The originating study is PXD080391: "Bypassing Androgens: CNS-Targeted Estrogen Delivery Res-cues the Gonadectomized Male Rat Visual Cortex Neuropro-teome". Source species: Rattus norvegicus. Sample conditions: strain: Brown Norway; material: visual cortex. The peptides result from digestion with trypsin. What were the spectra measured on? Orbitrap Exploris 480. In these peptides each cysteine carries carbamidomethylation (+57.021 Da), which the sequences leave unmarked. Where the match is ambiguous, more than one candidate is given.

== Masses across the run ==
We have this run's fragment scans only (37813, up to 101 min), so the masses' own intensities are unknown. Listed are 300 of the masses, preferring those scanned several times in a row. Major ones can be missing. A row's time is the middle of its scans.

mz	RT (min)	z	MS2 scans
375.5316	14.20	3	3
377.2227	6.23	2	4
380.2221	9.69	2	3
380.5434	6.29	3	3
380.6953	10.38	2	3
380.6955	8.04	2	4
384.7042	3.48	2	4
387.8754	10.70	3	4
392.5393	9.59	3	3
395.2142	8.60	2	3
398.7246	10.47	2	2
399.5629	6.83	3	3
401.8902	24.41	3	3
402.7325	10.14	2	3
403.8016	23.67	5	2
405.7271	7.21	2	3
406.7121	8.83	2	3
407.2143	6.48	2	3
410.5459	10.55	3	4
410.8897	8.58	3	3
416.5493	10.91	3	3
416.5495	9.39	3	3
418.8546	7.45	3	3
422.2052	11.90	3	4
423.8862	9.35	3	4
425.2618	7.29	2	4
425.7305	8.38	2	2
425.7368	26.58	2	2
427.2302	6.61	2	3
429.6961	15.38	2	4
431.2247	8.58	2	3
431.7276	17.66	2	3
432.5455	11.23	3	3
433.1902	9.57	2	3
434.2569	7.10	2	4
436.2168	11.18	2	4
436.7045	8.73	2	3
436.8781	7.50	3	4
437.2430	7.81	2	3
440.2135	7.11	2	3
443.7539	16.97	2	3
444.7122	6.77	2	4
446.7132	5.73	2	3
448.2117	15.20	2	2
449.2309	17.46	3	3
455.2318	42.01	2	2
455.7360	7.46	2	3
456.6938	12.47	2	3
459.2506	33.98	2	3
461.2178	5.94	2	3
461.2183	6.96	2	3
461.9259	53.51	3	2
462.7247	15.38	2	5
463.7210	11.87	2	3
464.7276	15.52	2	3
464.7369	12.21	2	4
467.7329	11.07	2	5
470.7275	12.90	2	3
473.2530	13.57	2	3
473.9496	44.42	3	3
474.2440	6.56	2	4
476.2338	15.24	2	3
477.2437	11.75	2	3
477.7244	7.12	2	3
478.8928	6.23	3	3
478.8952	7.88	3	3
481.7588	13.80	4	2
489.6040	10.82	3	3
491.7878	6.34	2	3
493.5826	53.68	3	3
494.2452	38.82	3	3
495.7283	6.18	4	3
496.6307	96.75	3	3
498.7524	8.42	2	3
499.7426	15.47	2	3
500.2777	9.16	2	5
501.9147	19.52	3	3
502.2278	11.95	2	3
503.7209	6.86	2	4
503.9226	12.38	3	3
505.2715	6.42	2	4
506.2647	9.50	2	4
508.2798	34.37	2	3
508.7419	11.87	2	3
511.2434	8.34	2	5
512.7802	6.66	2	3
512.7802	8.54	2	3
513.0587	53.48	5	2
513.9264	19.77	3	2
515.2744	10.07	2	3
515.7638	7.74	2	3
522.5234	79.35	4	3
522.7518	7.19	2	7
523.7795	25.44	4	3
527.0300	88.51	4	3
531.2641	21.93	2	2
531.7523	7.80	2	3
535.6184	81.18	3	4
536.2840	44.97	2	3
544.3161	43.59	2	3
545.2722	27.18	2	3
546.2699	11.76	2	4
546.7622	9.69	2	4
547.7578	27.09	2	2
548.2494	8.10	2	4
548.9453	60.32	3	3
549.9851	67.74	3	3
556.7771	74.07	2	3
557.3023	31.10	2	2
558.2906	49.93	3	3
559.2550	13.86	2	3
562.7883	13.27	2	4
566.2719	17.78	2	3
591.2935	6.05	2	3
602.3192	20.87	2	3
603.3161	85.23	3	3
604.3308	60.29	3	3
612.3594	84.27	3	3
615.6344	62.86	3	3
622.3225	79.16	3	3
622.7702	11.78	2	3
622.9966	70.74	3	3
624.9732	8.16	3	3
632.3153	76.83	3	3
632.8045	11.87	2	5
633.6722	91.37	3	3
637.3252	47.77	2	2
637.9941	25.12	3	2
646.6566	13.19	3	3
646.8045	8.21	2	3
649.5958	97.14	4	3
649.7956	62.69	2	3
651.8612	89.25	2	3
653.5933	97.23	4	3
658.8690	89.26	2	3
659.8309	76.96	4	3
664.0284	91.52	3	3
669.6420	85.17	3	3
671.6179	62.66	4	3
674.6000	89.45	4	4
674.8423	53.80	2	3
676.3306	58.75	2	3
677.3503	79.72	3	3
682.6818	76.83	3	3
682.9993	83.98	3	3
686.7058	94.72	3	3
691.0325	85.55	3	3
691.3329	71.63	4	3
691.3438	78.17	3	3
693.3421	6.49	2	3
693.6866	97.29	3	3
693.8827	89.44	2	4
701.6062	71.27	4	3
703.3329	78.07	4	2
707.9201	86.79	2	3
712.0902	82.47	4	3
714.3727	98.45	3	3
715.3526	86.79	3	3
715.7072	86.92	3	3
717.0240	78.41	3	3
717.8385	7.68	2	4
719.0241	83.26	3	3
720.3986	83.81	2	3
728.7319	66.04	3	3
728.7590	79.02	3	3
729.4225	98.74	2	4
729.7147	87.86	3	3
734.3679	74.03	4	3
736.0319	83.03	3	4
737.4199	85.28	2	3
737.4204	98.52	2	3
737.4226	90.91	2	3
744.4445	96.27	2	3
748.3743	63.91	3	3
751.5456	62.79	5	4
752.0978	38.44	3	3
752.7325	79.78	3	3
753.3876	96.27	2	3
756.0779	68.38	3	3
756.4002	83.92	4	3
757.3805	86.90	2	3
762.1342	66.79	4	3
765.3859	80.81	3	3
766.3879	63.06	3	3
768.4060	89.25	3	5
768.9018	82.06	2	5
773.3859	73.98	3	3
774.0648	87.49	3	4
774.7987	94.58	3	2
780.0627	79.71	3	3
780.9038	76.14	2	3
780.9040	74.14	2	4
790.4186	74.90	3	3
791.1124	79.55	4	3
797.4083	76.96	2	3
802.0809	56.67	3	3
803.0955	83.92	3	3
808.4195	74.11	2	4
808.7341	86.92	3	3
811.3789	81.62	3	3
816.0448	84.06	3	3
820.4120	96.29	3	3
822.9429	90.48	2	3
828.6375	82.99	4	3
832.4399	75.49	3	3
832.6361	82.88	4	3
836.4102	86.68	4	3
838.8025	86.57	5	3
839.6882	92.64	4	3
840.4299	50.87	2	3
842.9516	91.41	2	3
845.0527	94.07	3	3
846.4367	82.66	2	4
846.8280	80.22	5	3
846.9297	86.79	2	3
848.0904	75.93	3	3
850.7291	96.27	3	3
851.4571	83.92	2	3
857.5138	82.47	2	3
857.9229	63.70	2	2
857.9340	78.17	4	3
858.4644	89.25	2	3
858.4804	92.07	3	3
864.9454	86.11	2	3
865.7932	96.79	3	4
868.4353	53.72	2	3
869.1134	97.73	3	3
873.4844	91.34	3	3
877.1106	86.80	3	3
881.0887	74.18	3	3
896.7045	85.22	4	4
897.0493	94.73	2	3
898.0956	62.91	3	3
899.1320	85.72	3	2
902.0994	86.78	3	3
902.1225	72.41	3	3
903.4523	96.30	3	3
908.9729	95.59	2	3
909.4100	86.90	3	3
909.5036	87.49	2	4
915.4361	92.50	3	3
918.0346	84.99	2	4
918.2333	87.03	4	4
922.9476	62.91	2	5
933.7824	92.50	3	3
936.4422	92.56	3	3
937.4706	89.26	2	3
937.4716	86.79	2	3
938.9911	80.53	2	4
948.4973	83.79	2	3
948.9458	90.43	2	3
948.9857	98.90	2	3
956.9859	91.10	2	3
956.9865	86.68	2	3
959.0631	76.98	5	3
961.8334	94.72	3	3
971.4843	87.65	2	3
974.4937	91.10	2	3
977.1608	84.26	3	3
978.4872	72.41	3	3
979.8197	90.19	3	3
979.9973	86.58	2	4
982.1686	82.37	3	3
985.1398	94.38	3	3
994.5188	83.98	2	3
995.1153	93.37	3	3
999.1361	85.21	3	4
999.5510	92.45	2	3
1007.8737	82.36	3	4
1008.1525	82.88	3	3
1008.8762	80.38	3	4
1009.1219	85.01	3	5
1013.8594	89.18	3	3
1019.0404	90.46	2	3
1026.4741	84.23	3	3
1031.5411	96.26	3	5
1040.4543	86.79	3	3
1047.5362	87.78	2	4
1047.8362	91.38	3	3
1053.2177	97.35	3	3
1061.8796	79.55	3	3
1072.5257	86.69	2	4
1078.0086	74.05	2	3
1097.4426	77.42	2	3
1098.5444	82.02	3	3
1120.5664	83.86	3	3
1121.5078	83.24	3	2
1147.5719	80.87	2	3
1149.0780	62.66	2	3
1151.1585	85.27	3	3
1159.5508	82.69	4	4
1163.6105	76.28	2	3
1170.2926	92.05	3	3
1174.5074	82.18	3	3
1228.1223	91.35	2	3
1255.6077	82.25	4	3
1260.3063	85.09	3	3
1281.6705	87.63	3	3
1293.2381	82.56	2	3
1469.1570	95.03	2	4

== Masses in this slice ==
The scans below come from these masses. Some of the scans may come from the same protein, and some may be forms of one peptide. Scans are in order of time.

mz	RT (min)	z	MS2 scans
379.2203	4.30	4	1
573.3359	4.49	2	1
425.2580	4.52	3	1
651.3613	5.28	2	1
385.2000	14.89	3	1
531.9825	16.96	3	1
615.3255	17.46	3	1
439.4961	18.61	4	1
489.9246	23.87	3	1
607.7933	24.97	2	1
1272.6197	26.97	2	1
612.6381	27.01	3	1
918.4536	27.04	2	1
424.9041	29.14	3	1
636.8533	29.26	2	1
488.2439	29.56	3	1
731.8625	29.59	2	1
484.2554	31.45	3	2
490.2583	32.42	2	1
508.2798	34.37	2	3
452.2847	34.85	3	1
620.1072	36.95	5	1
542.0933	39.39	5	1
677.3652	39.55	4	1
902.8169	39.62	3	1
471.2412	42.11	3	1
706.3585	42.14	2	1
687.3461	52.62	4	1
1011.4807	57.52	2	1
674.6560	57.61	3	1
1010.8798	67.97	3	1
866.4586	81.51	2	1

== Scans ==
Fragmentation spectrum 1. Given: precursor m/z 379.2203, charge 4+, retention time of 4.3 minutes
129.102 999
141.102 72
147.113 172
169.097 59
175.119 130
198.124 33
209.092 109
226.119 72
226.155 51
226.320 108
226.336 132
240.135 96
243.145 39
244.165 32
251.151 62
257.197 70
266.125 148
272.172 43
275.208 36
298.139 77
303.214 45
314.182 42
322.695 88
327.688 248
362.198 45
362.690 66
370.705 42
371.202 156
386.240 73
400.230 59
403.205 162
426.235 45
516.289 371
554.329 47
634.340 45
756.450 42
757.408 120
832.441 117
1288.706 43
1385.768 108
Interpreted peaks:
y1-H2O 129.102
y1 147.113
y7 832.441
y12 1385.768
y3-H2O 386.240
y2-H2O 257.197
b2 226.155
b5 554.329
y5 634.340
b4 426.235
y11 1288.706
y2 275.208
Match: KPAEKKPTTEEKK
ID confidence: 99%
From: Large ribosomal subunit protein uL4 (Rpl4, P50878)

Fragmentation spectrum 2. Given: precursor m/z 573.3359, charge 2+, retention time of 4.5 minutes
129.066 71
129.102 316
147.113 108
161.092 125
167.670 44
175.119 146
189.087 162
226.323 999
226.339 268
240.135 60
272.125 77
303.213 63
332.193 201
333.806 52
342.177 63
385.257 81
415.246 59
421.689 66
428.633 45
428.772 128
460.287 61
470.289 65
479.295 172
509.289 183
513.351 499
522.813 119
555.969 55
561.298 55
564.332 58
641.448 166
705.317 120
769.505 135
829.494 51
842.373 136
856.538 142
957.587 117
Interpreted peaks:
y4 513.351
y1-H2O 129.102
y8(2+) 479.295
y5 641.448
b2 189.087
y7 856.538
y6 769.505
y7(2+) 428.772
a2 161.092
y9(2+) 522.813
y8 957.587
y1 147.113
y6(2+) 385.257
b3-H2O 272.125
y8-H2O(2+) 470.289
y2 303.213
prec-H2O(2+) 564.332
Match: TSTSQKPLRK
ID confidence: 99%
From: Microtubule-associated protein 6 (Map6, Q63560)

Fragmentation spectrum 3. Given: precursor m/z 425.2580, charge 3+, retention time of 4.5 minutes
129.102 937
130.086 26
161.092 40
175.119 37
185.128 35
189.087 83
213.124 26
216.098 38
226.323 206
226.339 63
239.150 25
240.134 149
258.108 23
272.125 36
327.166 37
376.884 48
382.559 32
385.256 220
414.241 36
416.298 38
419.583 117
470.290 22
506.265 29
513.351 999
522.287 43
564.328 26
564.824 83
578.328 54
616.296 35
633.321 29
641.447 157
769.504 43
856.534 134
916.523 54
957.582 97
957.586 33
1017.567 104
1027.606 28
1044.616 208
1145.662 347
Against scan 2, this peptide measures about 128.09 Da heavier. Recurring here: scan 2's y4, y5, y6, y6(2+), y7 and y8.
Interpreted peaks:
y4 513.351
y1-H2O 129.102
y10 1145.662
y6(2+) 385.256
y9 1044.616
y5 641.447
y7 856.534
prec-NH3(3+) 419.583
int TS 189.087
y10-NH3(2+) 564.824
y6 769.504
int TS-CO 161.092
int SQ 216.098
y3 416.298
b6-NH3 616.296
y8 957.586
y10(3+) 382.559
b6 633.321
y1-NH3 130.086
b10(2+) 564.328
b2-NH3 213.124
y8-H2O(2+) 470.290
Match: KTSTSQKPLRK
ID confidence: 99%
From: Microtubule-associated protein 6 (Map6, Q63560)

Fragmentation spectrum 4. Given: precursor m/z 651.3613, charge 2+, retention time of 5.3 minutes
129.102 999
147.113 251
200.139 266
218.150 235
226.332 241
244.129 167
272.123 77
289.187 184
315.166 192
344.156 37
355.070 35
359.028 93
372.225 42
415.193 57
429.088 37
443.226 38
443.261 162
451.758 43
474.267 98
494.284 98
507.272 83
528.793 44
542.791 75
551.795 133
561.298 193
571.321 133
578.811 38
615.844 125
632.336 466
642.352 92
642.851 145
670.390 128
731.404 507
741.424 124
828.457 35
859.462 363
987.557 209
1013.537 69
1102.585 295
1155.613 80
Interpreted peaks:
y1-H2O 129.102
y8 731.404
y7 632.336
y9 859.462
y11 1102.585
b2 200.139
y1 147.113
y2 218.150
y10 987.557
y6 561.298
b3 315.166
y3 289.187
int KD 244.129
b4 443.261
prec-NH3(2+) 642.851
y11(2+) 551.795
b5 571.321
b6 670.390
y12(2+) 615.844
b7 741.424
y5 474.267
y10(2+) 494.284
prec-H2O(2+) 642.352
b10(2+) 507.272
b12 1155.613
b11(2+) 542.791
b10 1013.537
int KDK 372.225
int ASGQ 344.156
b8 828.457
Match: AKDKQVASGQAAK
ID confidence: 99%
From: Microtubule-associated protein 6 (Map6, Q63560)

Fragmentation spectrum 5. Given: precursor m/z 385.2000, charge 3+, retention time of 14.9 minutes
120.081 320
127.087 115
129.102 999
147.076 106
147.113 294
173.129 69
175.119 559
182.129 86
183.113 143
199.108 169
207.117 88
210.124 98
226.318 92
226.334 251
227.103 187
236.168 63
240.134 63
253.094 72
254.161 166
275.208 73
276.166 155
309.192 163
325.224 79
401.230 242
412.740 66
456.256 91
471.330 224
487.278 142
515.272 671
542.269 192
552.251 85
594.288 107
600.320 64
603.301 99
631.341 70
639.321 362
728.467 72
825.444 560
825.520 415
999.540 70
Interpreted peaks:
b4 515.272
y1 175.119
y5 639.321
imm(F) 120.081
b3 401.230
y4 542.269
b2 254.161
y2 276.166
a4 487.278
y3(2+) 207.117
Match: RPFNPEHTR
ID confidence: 99%
From: Alpha-1-antiproteinase (Serpina1, P17475)

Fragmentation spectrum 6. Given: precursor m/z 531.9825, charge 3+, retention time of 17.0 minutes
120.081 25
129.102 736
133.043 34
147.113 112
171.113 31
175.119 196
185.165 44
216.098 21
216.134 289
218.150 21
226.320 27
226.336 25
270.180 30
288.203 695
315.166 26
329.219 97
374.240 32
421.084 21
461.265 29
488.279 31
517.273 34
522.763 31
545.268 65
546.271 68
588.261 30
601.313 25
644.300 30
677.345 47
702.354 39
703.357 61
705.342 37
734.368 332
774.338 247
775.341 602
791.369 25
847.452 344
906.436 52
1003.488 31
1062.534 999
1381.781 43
Interpreted peaks:
y1-H2O 129.102
y1 147.113
a2 185.165
y14 1381.781
y4 374.240
y14(3+) 461.265
Match: IVPEKGAGDKKPAVGK
ID confidence: 60%
From: Large ribosomal subunit protein uL4 (Rpl4, P50878), if the peptide is right
Probably co-isolated: SKIGSTDNIK, 2+, precursor 531.79. Ions: b2 216.134, b3 329.219, y6 677.345, y7 734.368, y8 847.452

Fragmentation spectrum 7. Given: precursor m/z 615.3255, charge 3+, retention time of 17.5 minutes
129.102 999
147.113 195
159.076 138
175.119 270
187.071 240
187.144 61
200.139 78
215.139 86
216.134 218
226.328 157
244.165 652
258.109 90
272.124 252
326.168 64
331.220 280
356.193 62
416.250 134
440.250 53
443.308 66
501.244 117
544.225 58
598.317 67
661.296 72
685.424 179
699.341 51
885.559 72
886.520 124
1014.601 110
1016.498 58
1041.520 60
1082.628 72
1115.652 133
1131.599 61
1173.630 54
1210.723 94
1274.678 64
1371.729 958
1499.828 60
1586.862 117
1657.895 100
Interpreted peaks:
y12 1371.729
y2 331.220
y1 175.119
b2 187.071
a2 159.076
y7 886.520
y14 1586.862
y15 1657.895
b3 258.109
y11 1274.678
y13 1499.828
y10 1173.630
Match: GEASKPTTADNKVVDRR
ID confidence: 99%
From: Microtubule-associated protein 6 (Map6, Q63560)

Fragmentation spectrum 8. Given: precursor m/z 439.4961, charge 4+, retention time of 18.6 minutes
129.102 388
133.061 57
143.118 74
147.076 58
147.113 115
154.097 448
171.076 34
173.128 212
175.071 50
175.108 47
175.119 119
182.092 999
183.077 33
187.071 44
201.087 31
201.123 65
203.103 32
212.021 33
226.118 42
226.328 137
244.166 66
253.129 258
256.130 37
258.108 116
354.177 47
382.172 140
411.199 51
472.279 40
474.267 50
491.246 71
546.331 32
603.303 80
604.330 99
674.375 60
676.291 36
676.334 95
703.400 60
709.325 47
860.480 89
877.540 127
Interpreted peaks:
y1-H2O 129.102
y1 147.113
y8 860.480
y2 244.166
y6 674.375
y5 546.331
Match: ESPKVEKPSVQSSKPK
ID confidence: 90%
From: Microtubule-associated protein 6 (Map6, Q63560)

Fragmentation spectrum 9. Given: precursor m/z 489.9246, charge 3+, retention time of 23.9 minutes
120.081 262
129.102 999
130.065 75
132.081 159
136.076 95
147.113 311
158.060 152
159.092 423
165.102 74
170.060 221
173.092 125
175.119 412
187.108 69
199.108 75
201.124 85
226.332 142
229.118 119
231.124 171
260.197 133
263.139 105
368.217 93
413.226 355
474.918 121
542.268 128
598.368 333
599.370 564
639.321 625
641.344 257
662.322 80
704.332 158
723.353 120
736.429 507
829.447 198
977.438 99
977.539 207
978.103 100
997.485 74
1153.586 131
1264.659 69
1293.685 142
Relative to scan 5, the neutral mass is about 314.17 Da heavier. Shared peaks include that scan's y1, y4 and y5. Moved by the same mass: scan 5's b4 to 829.447 (b6 here).
Interpreted peaks:
y5 639.321
imm(W) 159.092
y1 175.119
y3 413.226
imm(F) 120.081
y10(2+) 641.344
b6 829.447
y9 1153.586
y4 542.268
y8 997.485
y10-NH3 1264.659
Match: WKRPFNPEHTR
ID confidence: 99%
From: Alpha-1-antiproteinase (Serpina1, P17475)

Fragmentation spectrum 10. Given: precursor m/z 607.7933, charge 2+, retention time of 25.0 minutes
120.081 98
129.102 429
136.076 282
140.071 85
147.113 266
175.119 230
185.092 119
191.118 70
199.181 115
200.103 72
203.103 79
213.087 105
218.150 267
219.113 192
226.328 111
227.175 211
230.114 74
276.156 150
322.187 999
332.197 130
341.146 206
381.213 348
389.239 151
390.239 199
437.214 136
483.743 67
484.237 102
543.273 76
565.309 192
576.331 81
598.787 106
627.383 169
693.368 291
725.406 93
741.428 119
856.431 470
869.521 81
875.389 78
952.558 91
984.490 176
Interpreted peaks:
y2 322.187
y6 856.431
y5 693.368
imm(Y) 136.076
y1 175.119
b3-H2O 341.146
y4 565.309
y7 984.490
y3 437.214
prec-H2O(2+) 598.787
b2-H2O 213.087
y7-NH3(2+) 484.237
imm(F) 120.081
a2 203.103
b7-H2O 875.389
y8(2+) 543.273
int TQ 230.114
y7-H2O(2+) 483.743
Match: ETQYQKDFR
ID confidence: 99%
From: Microtubule-associated protein 6 (Map6, Q63560)

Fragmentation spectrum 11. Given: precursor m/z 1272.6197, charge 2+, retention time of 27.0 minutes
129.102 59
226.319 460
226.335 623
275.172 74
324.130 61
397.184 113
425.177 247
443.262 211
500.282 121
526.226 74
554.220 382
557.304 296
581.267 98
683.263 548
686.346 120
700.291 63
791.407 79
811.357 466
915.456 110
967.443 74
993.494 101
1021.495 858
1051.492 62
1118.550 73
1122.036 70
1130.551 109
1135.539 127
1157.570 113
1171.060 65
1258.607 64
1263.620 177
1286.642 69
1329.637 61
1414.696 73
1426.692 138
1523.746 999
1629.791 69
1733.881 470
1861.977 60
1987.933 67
Interpreted peaks:
y16 1523.746
b9 1021.495
b6 683.263
y18 1733.881
b7 811.357
b5 554.220
y7 557.304
b4 425.177
y5 443.262
prec-H2O(2+) 1263.620
y15 1426.692
b22(2+) 1135.539
y6 500.282
y8 686.346
y23(2+) 1157.570
a4 397.184
y10 915.456
y12 1130.551
a9 993.494
y3 275.172
a5 526.226
b13 1414.696
b10 1118.550
b12 1286.642
b15 1629.791
b18 1987.933
b23(2+) 1171.060
y13 1258.607
b20(2+) 1051.492
int EGH 324.130
y14 1329.637
y19 1861.977
y1-H2O 129.102
Match: TEGHEEKPLPPAQSQTQEGGPAAGK
ID confidence: 99%
From: Microtubule-associated protein 6 (Map6, Q63560)

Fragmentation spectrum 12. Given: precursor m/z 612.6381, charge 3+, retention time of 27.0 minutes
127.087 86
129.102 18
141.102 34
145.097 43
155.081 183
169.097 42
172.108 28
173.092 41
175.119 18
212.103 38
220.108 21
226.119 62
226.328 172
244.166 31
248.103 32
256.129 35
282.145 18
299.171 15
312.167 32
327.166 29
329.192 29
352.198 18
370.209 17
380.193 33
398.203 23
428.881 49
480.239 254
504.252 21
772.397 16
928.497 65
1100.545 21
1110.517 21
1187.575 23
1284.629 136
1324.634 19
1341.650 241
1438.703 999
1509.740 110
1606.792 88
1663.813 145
Interpreted peaks:
y15 1438.703
y14 1341.650
b2-H2O 155.081
y18 1663.813
y13 1284.629
y16 1509.740
y17 1606.792
y9 928.497
int GPA 226.119
a2 145.097
int PA 169.097
b2 173.092
b3-H2O 212.103
int TGP 256.129
int PA-CO 141.102
b5-H2O 380.193
y3-NH3 312.167
y3 329.192
b4 327.166
b5 398.203
y12 1187.575
y11 1100.545
y14-NH3 1324.634
y1 175.119
a5 370.209
y8 772.397
a4 299.171
Match: ATGPAPGPSGDRETAAAPGR
ID confidence: 99%
From: Microtubule-associated protein 6 (Map6, Q63560)

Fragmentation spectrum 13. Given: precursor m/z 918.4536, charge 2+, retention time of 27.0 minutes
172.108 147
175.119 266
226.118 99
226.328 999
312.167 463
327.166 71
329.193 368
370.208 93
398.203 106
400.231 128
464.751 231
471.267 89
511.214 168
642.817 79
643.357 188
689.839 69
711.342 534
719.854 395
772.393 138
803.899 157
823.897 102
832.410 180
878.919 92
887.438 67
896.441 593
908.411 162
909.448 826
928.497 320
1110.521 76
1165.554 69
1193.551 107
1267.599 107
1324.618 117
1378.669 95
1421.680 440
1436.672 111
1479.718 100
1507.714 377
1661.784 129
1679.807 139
The same neutral mass as scan 12, at another charge and at about the same time. The peaks in common include scan 12's b4, b5, y1, y3, y8 and y9.
Interpreted peaks:
prec-H2O(2+) 909.448
y15-NH3(2+) 711.342
y3-NH3 312.167
y15-NH3 1421.680
y15(2+) 719.854
b17 1507.714
y3 329.193
y9 928.497
y1 175.119
y7 643.357
y18(2+) 832.410
int PGPSGD 511.214
b11 908.411
y17(2+) 803.899
y8 772.393
b19 1661.784
y4 400.231
y14-NH3 1324.618
b16 1436.672
y13-NH3 1267.599
b13 1193.551
b5 398.203
y18-NH3(2+) 823.897
a17 1479.718
int GPA 226.118
a5 370.208
y5 471.267
y13(2+) 642.817
b4 327.166
a13 1165.554
Match: ATGPAPGPSGDRETAAAPGR
ID confidence: 99%
From: Microtubule-associated protein 6 (Map6, Q63560)

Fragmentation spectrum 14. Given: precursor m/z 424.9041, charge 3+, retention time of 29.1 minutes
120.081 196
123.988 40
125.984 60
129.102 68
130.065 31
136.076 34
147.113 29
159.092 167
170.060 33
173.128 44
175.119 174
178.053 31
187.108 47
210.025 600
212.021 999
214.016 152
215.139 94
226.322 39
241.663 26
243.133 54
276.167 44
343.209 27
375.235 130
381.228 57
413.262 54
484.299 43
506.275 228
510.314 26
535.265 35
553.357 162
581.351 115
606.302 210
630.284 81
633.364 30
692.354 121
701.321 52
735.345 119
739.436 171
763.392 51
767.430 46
Interpreted peaks:
y4 506.275
y1 175.119
a7 739.436
imm(W) 159.092
a6 553.357
y3 375.235
y5 692.354
b6 581.351
b4 413.262
y6 763.392
b7 767.430
y2 276.167
b5 510.314
Match: RKAGPAWMVTR
ID confidence: 99%
From: Microtubule-associated protein 6 (Map6, Q63560)

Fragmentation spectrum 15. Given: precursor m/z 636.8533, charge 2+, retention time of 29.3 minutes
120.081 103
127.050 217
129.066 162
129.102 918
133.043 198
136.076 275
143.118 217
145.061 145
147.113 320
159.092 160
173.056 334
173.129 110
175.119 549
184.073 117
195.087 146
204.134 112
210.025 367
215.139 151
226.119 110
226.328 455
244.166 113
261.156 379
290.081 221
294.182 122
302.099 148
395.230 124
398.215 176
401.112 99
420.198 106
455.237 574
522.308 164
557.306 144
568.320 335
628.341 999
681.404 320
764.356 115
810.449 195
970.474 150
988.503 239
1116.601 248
Interpreted peaks:
prec-NH3(2+) 628.341
y1 175.119
y10 1116.601
y9 988.503
imm(W) 159.092
y9-H2O 970.474
int AGP 226.119
Match: RKAGPAWMVTR
ID confidence: 90%
From: Microtubule-associated protein 6 (Map6, Q63560)
Probably co-isolated: GDECELLGHNK, 2+, precursor 636.29. Ions: y1 147.113, b2 173.056, y2 261.156, b3 302.099, y3 398.215, y4 455.237, y5 568.320, y6 681.404, y7 810.449

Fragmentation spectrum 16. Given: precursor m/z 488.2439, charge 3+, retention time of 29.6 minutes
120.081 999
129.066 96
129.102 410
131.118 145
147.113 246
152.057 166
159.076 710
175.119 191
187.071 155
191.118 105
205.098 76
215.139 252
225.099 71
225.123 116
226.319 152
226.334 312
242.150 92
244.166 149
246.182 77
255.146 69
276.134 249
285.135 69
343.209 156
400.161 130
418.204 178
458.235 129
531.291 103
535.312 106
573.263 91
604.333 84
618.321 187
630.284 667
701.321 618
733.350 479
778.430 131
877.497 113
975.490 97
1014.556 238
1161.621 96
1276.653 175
Interpreted peaks:
imm(F) 120.081
a2 159.076
y1-H2O 129.102
y1 147.113
y9 1014.556
y11 1276.653
b2 187.071
y7 778.430
int DFH 400.161
y8 877.497
y5 535.312
y10 1161.621
y2 246.182
Match: DADFHVDKSTTVK
ID confidence: 99%
From: Alpha-1-antiproteinase (Serpina1, P17475)

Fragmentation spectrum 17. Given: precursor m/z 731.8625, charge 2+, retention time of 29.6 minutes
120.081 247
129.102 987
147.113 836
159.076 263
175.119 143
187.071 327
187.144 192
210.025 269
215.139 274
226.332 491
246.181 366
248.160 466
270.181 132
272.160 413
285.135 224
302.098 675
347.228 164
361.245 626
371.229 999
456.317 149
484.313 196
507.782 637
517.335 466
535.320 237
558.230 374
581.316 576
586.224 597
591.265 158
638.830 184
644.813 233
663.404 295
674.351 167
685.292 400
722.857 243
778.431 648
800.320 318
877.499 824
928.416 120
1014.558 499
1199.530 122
The same neutral mass as scan 16, in a different charge state and at about the same time. Shared peaks include that scan's b2, y1, y2, y7, y8 and y9.
Interpreted peaks:
y1-H2O 129.102
y1 147.113
y8 877.499
b3 302.098
y7 778.431
y9(2+) 507.782
b5 586.224
y10(2+) 581.316
y9 1014.558
b6 685.292
a5 558.230
y2 246.181
b2 187.071
b7 800.320
y6 663.404
a2 159.076
imm(F) 120.081
prec-H2O(2+) 722.857
int FH 285.135
y11(2+) 638.830
y12(2+) 674.351
y3 347.228
b11-H2O 1199.530
b8 928.416
Match: DADFHVDKSTTVK
ID confidence: 99%
From: Alpha-1-antiproteinase (Serpina1, P17475)

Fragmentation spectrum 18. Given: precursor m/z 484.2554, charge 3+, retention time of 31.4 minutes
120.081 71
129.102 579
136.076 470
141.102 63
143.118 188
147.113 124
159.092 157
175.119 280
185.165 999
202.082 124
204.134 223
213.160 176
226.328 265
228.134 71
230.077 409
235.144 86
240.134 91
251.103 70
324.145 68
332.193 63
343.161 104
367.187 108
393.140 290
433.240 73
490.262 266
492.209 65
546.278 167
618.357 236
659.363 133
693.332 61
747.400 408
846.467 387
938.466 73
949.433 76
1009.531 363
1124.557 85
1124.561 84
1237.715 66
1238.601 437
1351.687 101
Interpreted peaks:
a2 185.165
y1-H2O 129.102
imm(Y) 136.076
y11 1238.601
int ND 230.077
y7 747.400
y8 846.467
y9 1009.531
int NDY 393.140
y5 490.262
y6 618.357
y2 204.134
b2 213.160
int ND-CO 202.082
y1 147.113
int IND 343.161
y12 1351.687
y10 1124.557
y4 433.240
int IN 228.134
int NDYV 492.209
y3 332.193
Match: VINDYVEKGTQGK
ID confidence: 99%
From: Alpha-1-antiproteinase (Serpina1, P17475)

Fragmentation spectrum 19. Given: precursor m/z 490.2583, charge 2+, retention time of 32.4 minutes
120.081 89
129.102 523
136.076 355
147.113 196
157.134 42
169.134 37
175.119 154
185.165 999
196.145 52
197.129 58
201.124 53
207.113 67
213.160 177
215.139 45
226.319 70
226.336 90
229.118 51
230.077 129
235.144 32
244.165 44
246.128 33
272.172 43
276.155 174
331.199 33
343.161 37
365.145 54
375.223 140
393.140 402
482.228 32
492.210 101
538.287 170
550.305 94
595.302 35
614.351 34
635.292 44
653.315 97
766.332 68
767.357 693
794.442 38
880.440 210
Compared with scan 18, this peptide measures about 471.24 Da lighter. Recurring here: scan 18's b2 and y1. Shifted by that mass: that scan's y7 to 276.155 (y2 here), y8 to 375.223 (y3 here), y9 to 538.287 (y4 here), y10 to 653.315 (y5 here), y11 to 767.357 (y6 here).
Interpreted peaks:
a2 185.165
y6 767.357
y1-H2O 129.102
int NDY 393.140
imm(Y) 136.076
y7 880.440
y1 147.113
b2 213.160
y2 276.155
y4 538.287
y3 375.223
int ND 230.077
int NDYV 492.210
y5 653.315
int VE-CO 201.124
int VE 229.118
int IND 343.161
Match: VINDYVEK
ID confidence: 99%
From: Alpha-1-antiproteinase (Serpina1, P17475)

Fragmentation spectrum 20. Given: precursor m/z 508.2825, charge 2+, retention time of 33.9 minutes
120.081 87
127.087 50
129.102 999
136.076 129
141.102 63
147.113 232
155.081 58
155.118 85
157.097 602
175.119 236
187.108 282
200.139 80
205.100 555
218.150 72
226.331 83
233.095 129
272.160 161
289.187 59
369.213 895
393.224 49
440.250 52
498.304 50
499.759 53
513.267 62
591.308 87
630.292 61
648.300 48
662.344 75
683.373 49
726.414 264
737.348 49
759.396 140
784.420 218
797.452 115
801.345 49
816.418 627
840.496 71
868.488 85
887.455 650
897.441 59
Interpreted peaks:
y8 887.455
y7 816.418
y1 175.119
y6 759.396
y4 591.308
b2 200.139
y5 662.344
Match: KAGPAWMVR
ID confidence: 90%
From: Microtubule-associated protein 6 (Map6, Q63560)
Probably co-isolated: RVELLDAAK, 2+, precursor 507.80. Ions: y1 147.113, y2 218.150, y3 289.187, b4 498.304, b6 726.414, b7 797.452, b8 868.488

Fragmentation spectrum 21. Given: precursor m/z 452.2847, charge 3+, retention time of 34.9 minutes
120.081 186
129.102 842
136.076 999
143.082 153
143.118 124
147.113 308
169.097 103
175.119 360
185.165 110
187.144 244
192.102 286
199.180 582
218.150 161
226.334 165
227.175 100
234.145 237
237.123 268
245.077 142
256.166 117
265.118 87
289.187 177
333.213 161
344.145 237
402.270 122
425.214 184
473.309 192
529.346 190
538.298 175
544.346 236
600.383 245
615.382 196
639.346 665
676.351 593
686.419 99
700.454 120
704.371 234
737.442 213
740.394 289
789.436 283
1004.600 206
Interpreted peaks:
y1-H2O 129.102
y1 147.113
y6 544.346
y7 615.382
y5 473.309
y3 289.187
y2 218.150
y4 402.270
y8 686.419
Match: VKKLEAAAAALAAK
ID confidence: 90%
From: Large ribosomal subunit protein uL4 (Rpl4, P50878)

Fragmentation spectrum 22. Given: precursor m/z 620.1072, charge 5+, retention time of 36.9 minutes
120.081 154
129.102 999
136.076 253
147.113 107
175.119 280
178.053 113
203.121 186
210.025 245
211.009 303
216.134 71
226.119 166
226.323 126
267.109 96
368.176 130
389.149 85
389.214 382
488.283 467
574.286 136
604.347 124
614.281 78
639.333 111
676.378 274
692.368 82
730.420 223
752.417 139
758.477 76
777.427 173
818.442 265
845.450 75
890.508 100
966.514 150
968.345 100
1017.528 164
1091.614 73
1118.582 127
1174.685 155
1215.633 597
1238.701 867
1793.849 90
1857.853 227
Interpreted peaks:
y11 1215.633
y4 488.283
y3 389.214
y1 175.119
imm(Y) 136.076
y6 730.420
a2 203.121
y9 1017.528
imm(F) 120.081
b3 368.176
y10 1118.582
y7 845.450
Match: MVHETSYSAQFKGEASKPTTADNKVVDR
ID confidence: 90%
From: Microtubule-associated protein 6 (Map6, Q63560)
Probably co-isolated: HNNCM[Oxidation]ASHLTPAVYAR, 3+, precursor 619.95. Ions: y6 676.378, y7 777.427, y8 890.508, b8 968.345

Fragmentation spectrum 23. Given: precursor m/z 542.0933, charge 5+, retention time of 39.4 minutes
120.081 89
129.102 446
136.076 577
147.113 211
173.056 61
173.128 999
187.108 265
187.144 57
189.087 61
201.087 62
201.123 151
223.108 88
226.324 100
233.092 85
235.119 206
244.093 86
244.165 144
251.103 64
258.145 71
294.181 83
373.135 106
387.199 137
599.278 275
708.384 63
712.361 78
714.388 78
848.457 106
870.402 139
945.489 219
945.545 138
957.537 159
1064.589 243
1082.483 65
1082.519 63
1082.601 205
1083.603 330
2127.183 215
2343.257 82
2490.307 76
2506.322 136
Interpreted peaks:
a2 173.128
imm(Y) 136.076
y1-H2O 129.102
int SV 187.108
y19 2127.183
y1 147.113
y9 957.537
b2 201.123
y2 244.165
y22 2506.322
imm(F) 120.081
int YS-CO 223.108
int YS-H2O 233.092
y21 2343.257
int KE 258.145
int YS 251.103
Match: SLYSEPFKESPKVEKPSVQSSKPK
ID confidence: 90%
From: Microtubule-associated protein 6 (Map6, Q63560)

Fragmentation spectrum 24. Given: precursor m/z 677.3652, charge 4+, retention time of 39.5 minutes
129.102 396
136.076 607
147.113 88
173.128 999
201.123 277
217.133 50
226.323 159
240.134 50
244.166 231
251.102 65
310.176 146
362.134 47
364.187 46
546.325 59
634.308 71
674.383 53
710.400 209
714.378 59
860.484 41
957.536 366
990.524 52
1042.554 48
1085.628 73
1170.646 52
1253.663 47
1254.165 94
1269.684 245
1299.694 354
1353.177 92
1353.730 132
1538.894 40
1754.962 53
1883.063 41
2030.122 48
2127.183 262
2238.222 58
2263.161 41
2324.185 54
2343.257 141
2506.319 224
The same neutral mass as scan 23, at another charge and at about the same time. Shared peaks include that scan's b2, y1, y2, y9, y19, y21 and y22.
Interpreted peaks:
a2 173.128
imm(Y) 136.076
y1-H2O 129.102
y9 957.536
b2 201.123
y19 2127.183
y2 244.166
y22 2506.319
y21 2343.257
y22(2+) isotope 1254.165
y1 147.113
y10 1085.628
int YS 251.102
y5 546.325
y20-H2O 2238.222
y16 1754.962
y6 674.383
y18 2030.122
y22(2+) 1253.663
b3 364.187
y8 860.484
y17 1883.063
y14 1538.894
Match: SLYSEPFKESPKVEKPSVQSSKPK
ID confidence: 99%
From: Microtubule-associated protein 6 (Map6, Q63560)

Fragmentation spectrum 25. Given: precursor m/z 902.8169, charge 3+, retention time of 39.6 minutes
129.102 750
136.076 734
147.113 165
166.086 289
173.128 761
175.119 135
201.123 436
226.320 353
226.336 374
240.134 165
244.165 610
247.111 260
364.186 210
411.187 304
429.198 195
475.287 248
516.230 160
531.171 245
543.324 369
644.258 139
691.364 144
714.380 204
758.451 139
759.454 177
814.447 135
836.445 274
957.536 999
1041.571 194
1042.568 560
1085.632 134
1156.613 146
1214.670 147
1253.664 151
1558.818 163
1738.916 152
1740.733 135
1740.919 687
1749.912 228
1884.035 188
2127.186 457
Same neutral mass as scan 23, in a different charge state and at about the same time. Recurring here: scan 23's b2, y1, y2, y9 and y19.
Interpreted peaks:
y9 957.536
a2 173.128
y1-H2O 129.102
imm(Y) 136.076
y2 244.165
y19 2127.186
b2 201.123
y10(2+) 543.324
b15 1749.912
b3 364.186
y1 147.113
y22(2+) 1253.664
y11 1214.670
y10 1085.632
Match: SLYSEPFKESPKVEKPSVQSSKPK
ID confidence: 90%
From: Microtubule-associated protein 6 (Map6, Q63560)

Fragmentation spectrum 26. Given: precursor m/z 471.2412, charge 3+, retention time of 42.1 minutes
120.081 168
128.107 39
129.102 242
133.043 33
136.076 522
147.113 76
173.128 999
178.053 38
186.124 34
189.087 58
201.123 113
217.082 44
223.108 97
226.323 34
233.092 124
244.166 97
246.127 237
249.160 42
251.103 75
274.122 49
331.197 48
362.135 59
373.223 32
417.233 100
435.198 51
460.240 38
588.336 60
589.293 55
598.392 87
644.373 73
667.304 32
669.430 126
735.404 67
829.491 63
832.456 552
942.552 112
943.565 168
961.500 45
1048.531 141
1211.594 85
Relative to scan 25, this peptide measures about 1294.73 Da lighter. Shared peaks include scan 25's b2, y1 and y2. Moved by the same mass: scan 25's y19 to 832.456 (y7 here).
Interpreted peaks:
a2 173.128
y7 832.456
imm(Y) 136.076
y1-H2O 129.102
imm(F) 120.081
y9 1048.531
int YS-H2O 233.092
b2 201.123
y2 244.166
int YS-CO 223.108
y10 1211.594
y1 147.113
int YS 251.103
y6 735.404
y5 588.336
int SE-CO 189.087
y3 331.197
y8 961.500
int SE 217.082
y4 460.240
int PFK 373.223
Match: SLYSEPFKESPK
ID confidence: 99%
From: Microtubule-associated protein 6 (Map6, Q63560)

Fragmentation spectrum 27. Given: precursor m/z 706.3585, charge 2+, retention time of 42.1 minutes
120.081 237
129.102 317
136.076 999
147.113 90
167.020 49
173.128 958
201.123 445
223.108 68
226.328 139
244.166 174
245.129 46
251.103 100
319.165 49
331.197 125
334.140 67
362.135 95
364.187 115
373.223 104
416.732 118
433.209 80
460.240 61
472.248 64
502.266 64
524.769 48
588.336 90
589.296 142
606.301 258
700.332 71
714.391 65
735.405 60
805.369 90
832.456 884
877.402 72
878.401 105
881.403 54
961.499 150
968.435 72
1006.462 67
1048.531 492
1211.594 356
The same neutral mass as scan 26, at another charge and at about the same time. Shared peaks include that scan's y3, y4, y5, y6, y7, y8, y9 and y10.
Interpreted peaks:
imm(Y) 136.076
a2 173.128
y7 832.456
y9 1048.531
b2 201.123
y10 1211.594
y1-H2O 129.102
y10(2+) 606.301
imm(F) 120.081
y2 244.166
y8 961.499
int PFKES 589.296
y3 331.197
y7(2+) 416.732
b3 364.187
int PFK 373.223
int YS 251.103
y1 147.113
y5 588.336
b4-H2O 433.209
int YS-CO 223.108
int EPFK 502.266
y8-H2O(2+) 472.248
y4 460.240
y6 735.405
y9(2+) 524.769
int PF 245.129
Match: SLYSEPFKESPK
ID confidence: 99%
From: Microtubule-associated protein 6 (Map6, Q63560)

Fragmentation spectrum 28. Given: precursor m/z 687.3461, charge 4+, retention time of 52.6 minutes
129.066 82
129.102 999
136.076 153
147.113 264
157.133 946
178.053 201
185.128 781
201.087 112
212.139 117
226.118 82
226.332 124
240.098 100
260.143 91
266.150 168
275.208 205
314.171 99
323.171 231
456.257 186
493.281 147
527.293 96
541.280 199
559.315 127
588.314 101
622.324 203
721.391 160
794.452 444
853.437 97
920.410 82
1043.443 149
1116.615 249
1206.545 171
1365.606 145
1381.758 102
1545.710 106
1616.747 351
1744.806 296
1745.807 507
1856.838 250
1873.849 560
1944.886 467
Interpreted peaks:
y8 794.452
y11 1116.615
y4 456.257
imm(Y) 136.076
b10 1043.443
b13 1365.606
y14 1381.758
y5 527.293
Match: YSEATEHPGAPPQPPAPPQPGLAPPSR
ID confidence: 60%
From: Microtubule-associated protein 6 (Map6, Q63560), if the peptide is right
Probably co-isolated: LAEQAERYDEMVESMKK, 3+, precursor 686.33. Ions: y1 147.113, b2 185.128, y2 275.208, b3 314.171, y4 493.281, y5 622.324, y6 721.391

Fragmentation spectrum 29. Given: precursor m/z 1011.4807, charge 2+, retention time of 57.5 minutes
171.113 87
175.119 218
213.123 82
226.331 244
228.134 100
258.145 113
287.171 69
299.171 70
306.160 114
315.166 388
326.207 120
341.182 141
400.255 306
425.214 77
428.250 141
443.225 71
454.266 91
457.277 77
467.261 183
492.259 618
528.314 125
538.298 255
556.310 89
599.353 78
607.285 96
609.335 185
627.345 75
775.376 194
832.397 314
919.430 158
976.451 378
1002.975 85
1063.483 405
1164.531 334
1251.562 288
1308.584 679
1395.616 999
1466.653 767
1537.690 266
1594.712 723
Interpreted peaks:
y15 1395.616
y16 1466.653
y18 1594.712
y14 1308.584
y4 492.259
y11 1063.483
b4 315.166
y10 976.451
y12 1164.531
y8 832.397
a5 400.255
y13 1251.562
y17 1537.690
b7-H2O 538.298
y1 175.119
y7 775.376
b8-H2O 609.335
b6-H2O 467.261
y9 919.430
b5 428.250
a7 528.314
y2 306.160
b3 258.145
int GLG 228.134
y5 607.285
b7 556.310
int GL 171.113
prec-NH3(2+) 1002.975
a8 599.353
b8 627.345
int GLGA 299.171
a4 287.171
Match: SGLGLGAASGSTSGSGPADSVMR
ID confidence: 99%
From: Microtubule-associated protein 6 (Map6, Q63560)

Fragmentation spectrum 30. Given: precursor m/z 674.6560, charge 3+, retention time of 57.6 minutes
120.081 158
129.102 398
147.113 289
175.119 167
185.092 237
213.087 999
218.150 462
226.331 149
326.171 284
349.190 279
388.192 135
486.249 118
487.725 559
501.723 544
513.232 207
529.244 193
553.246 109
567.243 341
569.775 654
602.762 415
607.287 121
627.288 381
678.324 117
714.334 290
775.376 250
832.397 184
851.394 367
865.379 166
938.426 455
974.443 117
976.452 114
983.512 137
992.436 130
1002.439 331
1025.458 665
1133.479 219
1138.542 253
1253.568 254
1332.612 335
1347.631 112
Same neutral mass as scan 29, at another charge and at about the same time. Shared peaks include scan 29's y1, y5, y7, y8 and y10.
Interpreted peaks:
y7 775.376
y8 832.397
y1 175.119
y7(2+) 388.192
y5 607.287
y6 678.324
y10 976.452
Match: SGLGLGAASGSTSGSGPADSVMR
ID confidence: 90%
From: Microtubule-associated protein 6 (Map6, Q63560)

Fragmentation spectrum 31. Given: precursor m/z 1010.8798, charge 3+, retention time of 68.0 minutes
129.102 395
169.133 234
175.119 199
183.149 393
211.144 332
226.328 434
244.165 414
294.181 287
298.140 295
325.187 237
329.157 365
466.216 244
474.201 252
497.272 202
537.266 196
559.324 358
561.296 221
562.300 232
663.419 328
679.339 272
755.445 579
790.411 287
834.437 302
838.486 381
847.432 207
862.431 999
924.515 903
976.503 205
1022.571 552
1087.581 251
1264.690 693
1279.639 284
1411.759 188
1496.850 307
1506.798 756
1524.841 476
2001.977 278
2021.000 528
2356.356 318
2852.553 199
Interpreted peaks:
b7 862.431
y15 1506.798
y10 1022.571
b13 1524.841
y2 244.165
y1-H2O 129.102
y8 838.486
b3 329.157
int PKPVQI 663.419
a13 1496.850
a7 834.437
int PPV 294.181
b9 1087.581
b4 466.216
int PVQ 325.187
b12 1411.759
Match: RGDHPWIPKPVQIPATSQPSPPVLGMPK
ID confidence: 90%
From: Microtubule-associated protein 6 (Map6, Q63560)

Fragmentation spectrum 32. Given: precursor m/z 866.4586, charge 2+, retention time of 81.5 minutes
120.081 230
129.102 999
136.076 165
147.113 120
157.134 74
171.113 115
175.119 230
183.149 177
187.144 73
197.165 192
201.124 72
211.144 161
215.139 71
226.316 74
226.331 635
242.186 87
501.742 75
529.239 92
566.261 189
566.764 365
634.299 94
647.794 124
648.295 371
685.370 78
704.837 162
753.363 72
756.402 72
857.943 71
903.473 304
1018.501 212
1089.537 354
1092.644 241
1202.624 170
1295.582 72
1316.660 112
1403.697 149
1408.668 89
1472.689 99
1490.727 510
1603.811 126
Interpreted peaks:
y13 1490.727
y9 1089.537
y7 903.473
y1 175.119
imm(F) 120.081
y8 1018.501
y10 1202.624
imm(Y) 136.076
y12 1403.697
y14 1603.811
y11 1316.660
b2 242.186
y5 685.370
y6 756.402
prec-NH3(2+) 857.943
Match: KISSNLADFAFSLYR
ID confidence: 99%
From: Alpha-1-antiproteinase (Serpina1, P17475)

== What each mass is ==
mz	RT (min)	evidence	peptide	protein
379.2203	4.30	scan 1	KPAEKKPTTEEKK	Rpl4
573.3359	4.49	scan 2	TSTSQKPLRK	Map6
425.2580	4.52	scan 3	KTSTSQKPLRK	Map6
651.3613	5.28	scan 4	AKDKQVASGQAAK	Map6
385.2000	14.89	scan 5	RPFNPEHTR	Serpina1
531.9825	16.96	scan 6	IVPEKGAGDKKPAVGK (uncertain)	Rpl4, if the peptide is right
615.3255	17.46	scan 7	GEASKPTTADNKVVDRR	Map6
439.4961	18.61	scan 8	ESPKVEKPSVQSSKPK	Map6
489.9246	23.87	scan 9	WKRPFNPEHTR	Serpina1
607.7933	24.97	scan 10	ETQYQKDFR	Map6
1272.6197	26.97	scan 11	TEGHEEKPLPPAQSQTQEGGPAAGK	Map6
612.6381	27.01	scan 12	ATGPAPGPSGDRETAAAPGR	Map6
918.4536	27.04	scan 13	ATGPAPGPSGDRETAAAPGR	Map6
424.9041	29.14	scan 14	RKAGPAWMVTR	Map6
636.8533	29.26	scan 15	RKAGPAWMVTR	Map6
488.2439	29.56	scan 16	DADFHVDKSTTVK	Serpina1
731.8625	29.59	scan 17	DADFHVDKSTTVK	Serpina1
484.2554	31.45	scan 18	VINDYVEKGTQGK	Serpina1
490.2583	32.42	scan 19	VINDYVEK	Serpina1
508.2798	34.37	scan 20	KAGPAWMVR	Map6
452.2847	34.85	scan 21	VKKLEAAAAALAAK	Rpl4
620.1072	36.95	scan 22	MVHETSYSAQFKGEASKPTTADNKVVDR	Map6
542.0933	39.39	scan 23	SLYSEPFKESPKVEKPSVQSSKPK	Map6
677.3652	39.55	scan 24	SLYSEPFKESPKVEKPSVQSSKPK	Map6
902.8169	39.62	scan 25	SLYSEPFKESPKVEKPSVQSSKPK	Map6
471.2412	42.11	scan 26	SLYSEPFKESPK	Map6
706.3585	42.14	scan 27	SLYSEPFKESPK	Map6
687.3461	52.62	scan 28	YSEATEHPGAPPQPPAPPQPGLAPPSR (uncertain)	Map6, if the peptide is right
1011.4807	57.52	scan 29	SGLGLGAASGSTSGSGPADSVMR	Map6
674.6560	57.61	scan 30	SGLGLGAASGSTSGSGPADSVMR	Map6
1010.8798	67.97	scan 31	RGDHPWIPKPVQIPATSQPSPPVLGMPK	Map6
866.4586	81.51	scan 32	KISSNLADFAFSLYR	Serpina1

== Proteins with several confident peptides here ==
- Scans 1 and 21: 2 peptides of Large ribosomal subunit protein uL4 (Rpl4, P50878). These scans cover residues 351-364 and 406-418 of its 421 residues. Scan 6 may belong here too.
- Scans 2, 3, 4, 7, 8, 10, 11, 12, 13, 14, 15, 20, 22, 23, 24, 25, 26, 27, 29, 30 and 31: 15 peptides of Microtubule-associated protein 6 (Map6, Q63560). These scans cover residues 78-120, 151-159, 166-193, 237-272, 422-430, 505-533 and 537-584 of its 952 residues. Scan 28 may belong here too.
- Scans 5, 9, 16, 17, 18, 19 and 32: 6 peptides of Alpha-1-antiproteinase (Serpina1, P17475). These scans cover residues 43-57, 174-186 and 212-235 of its 411 residues.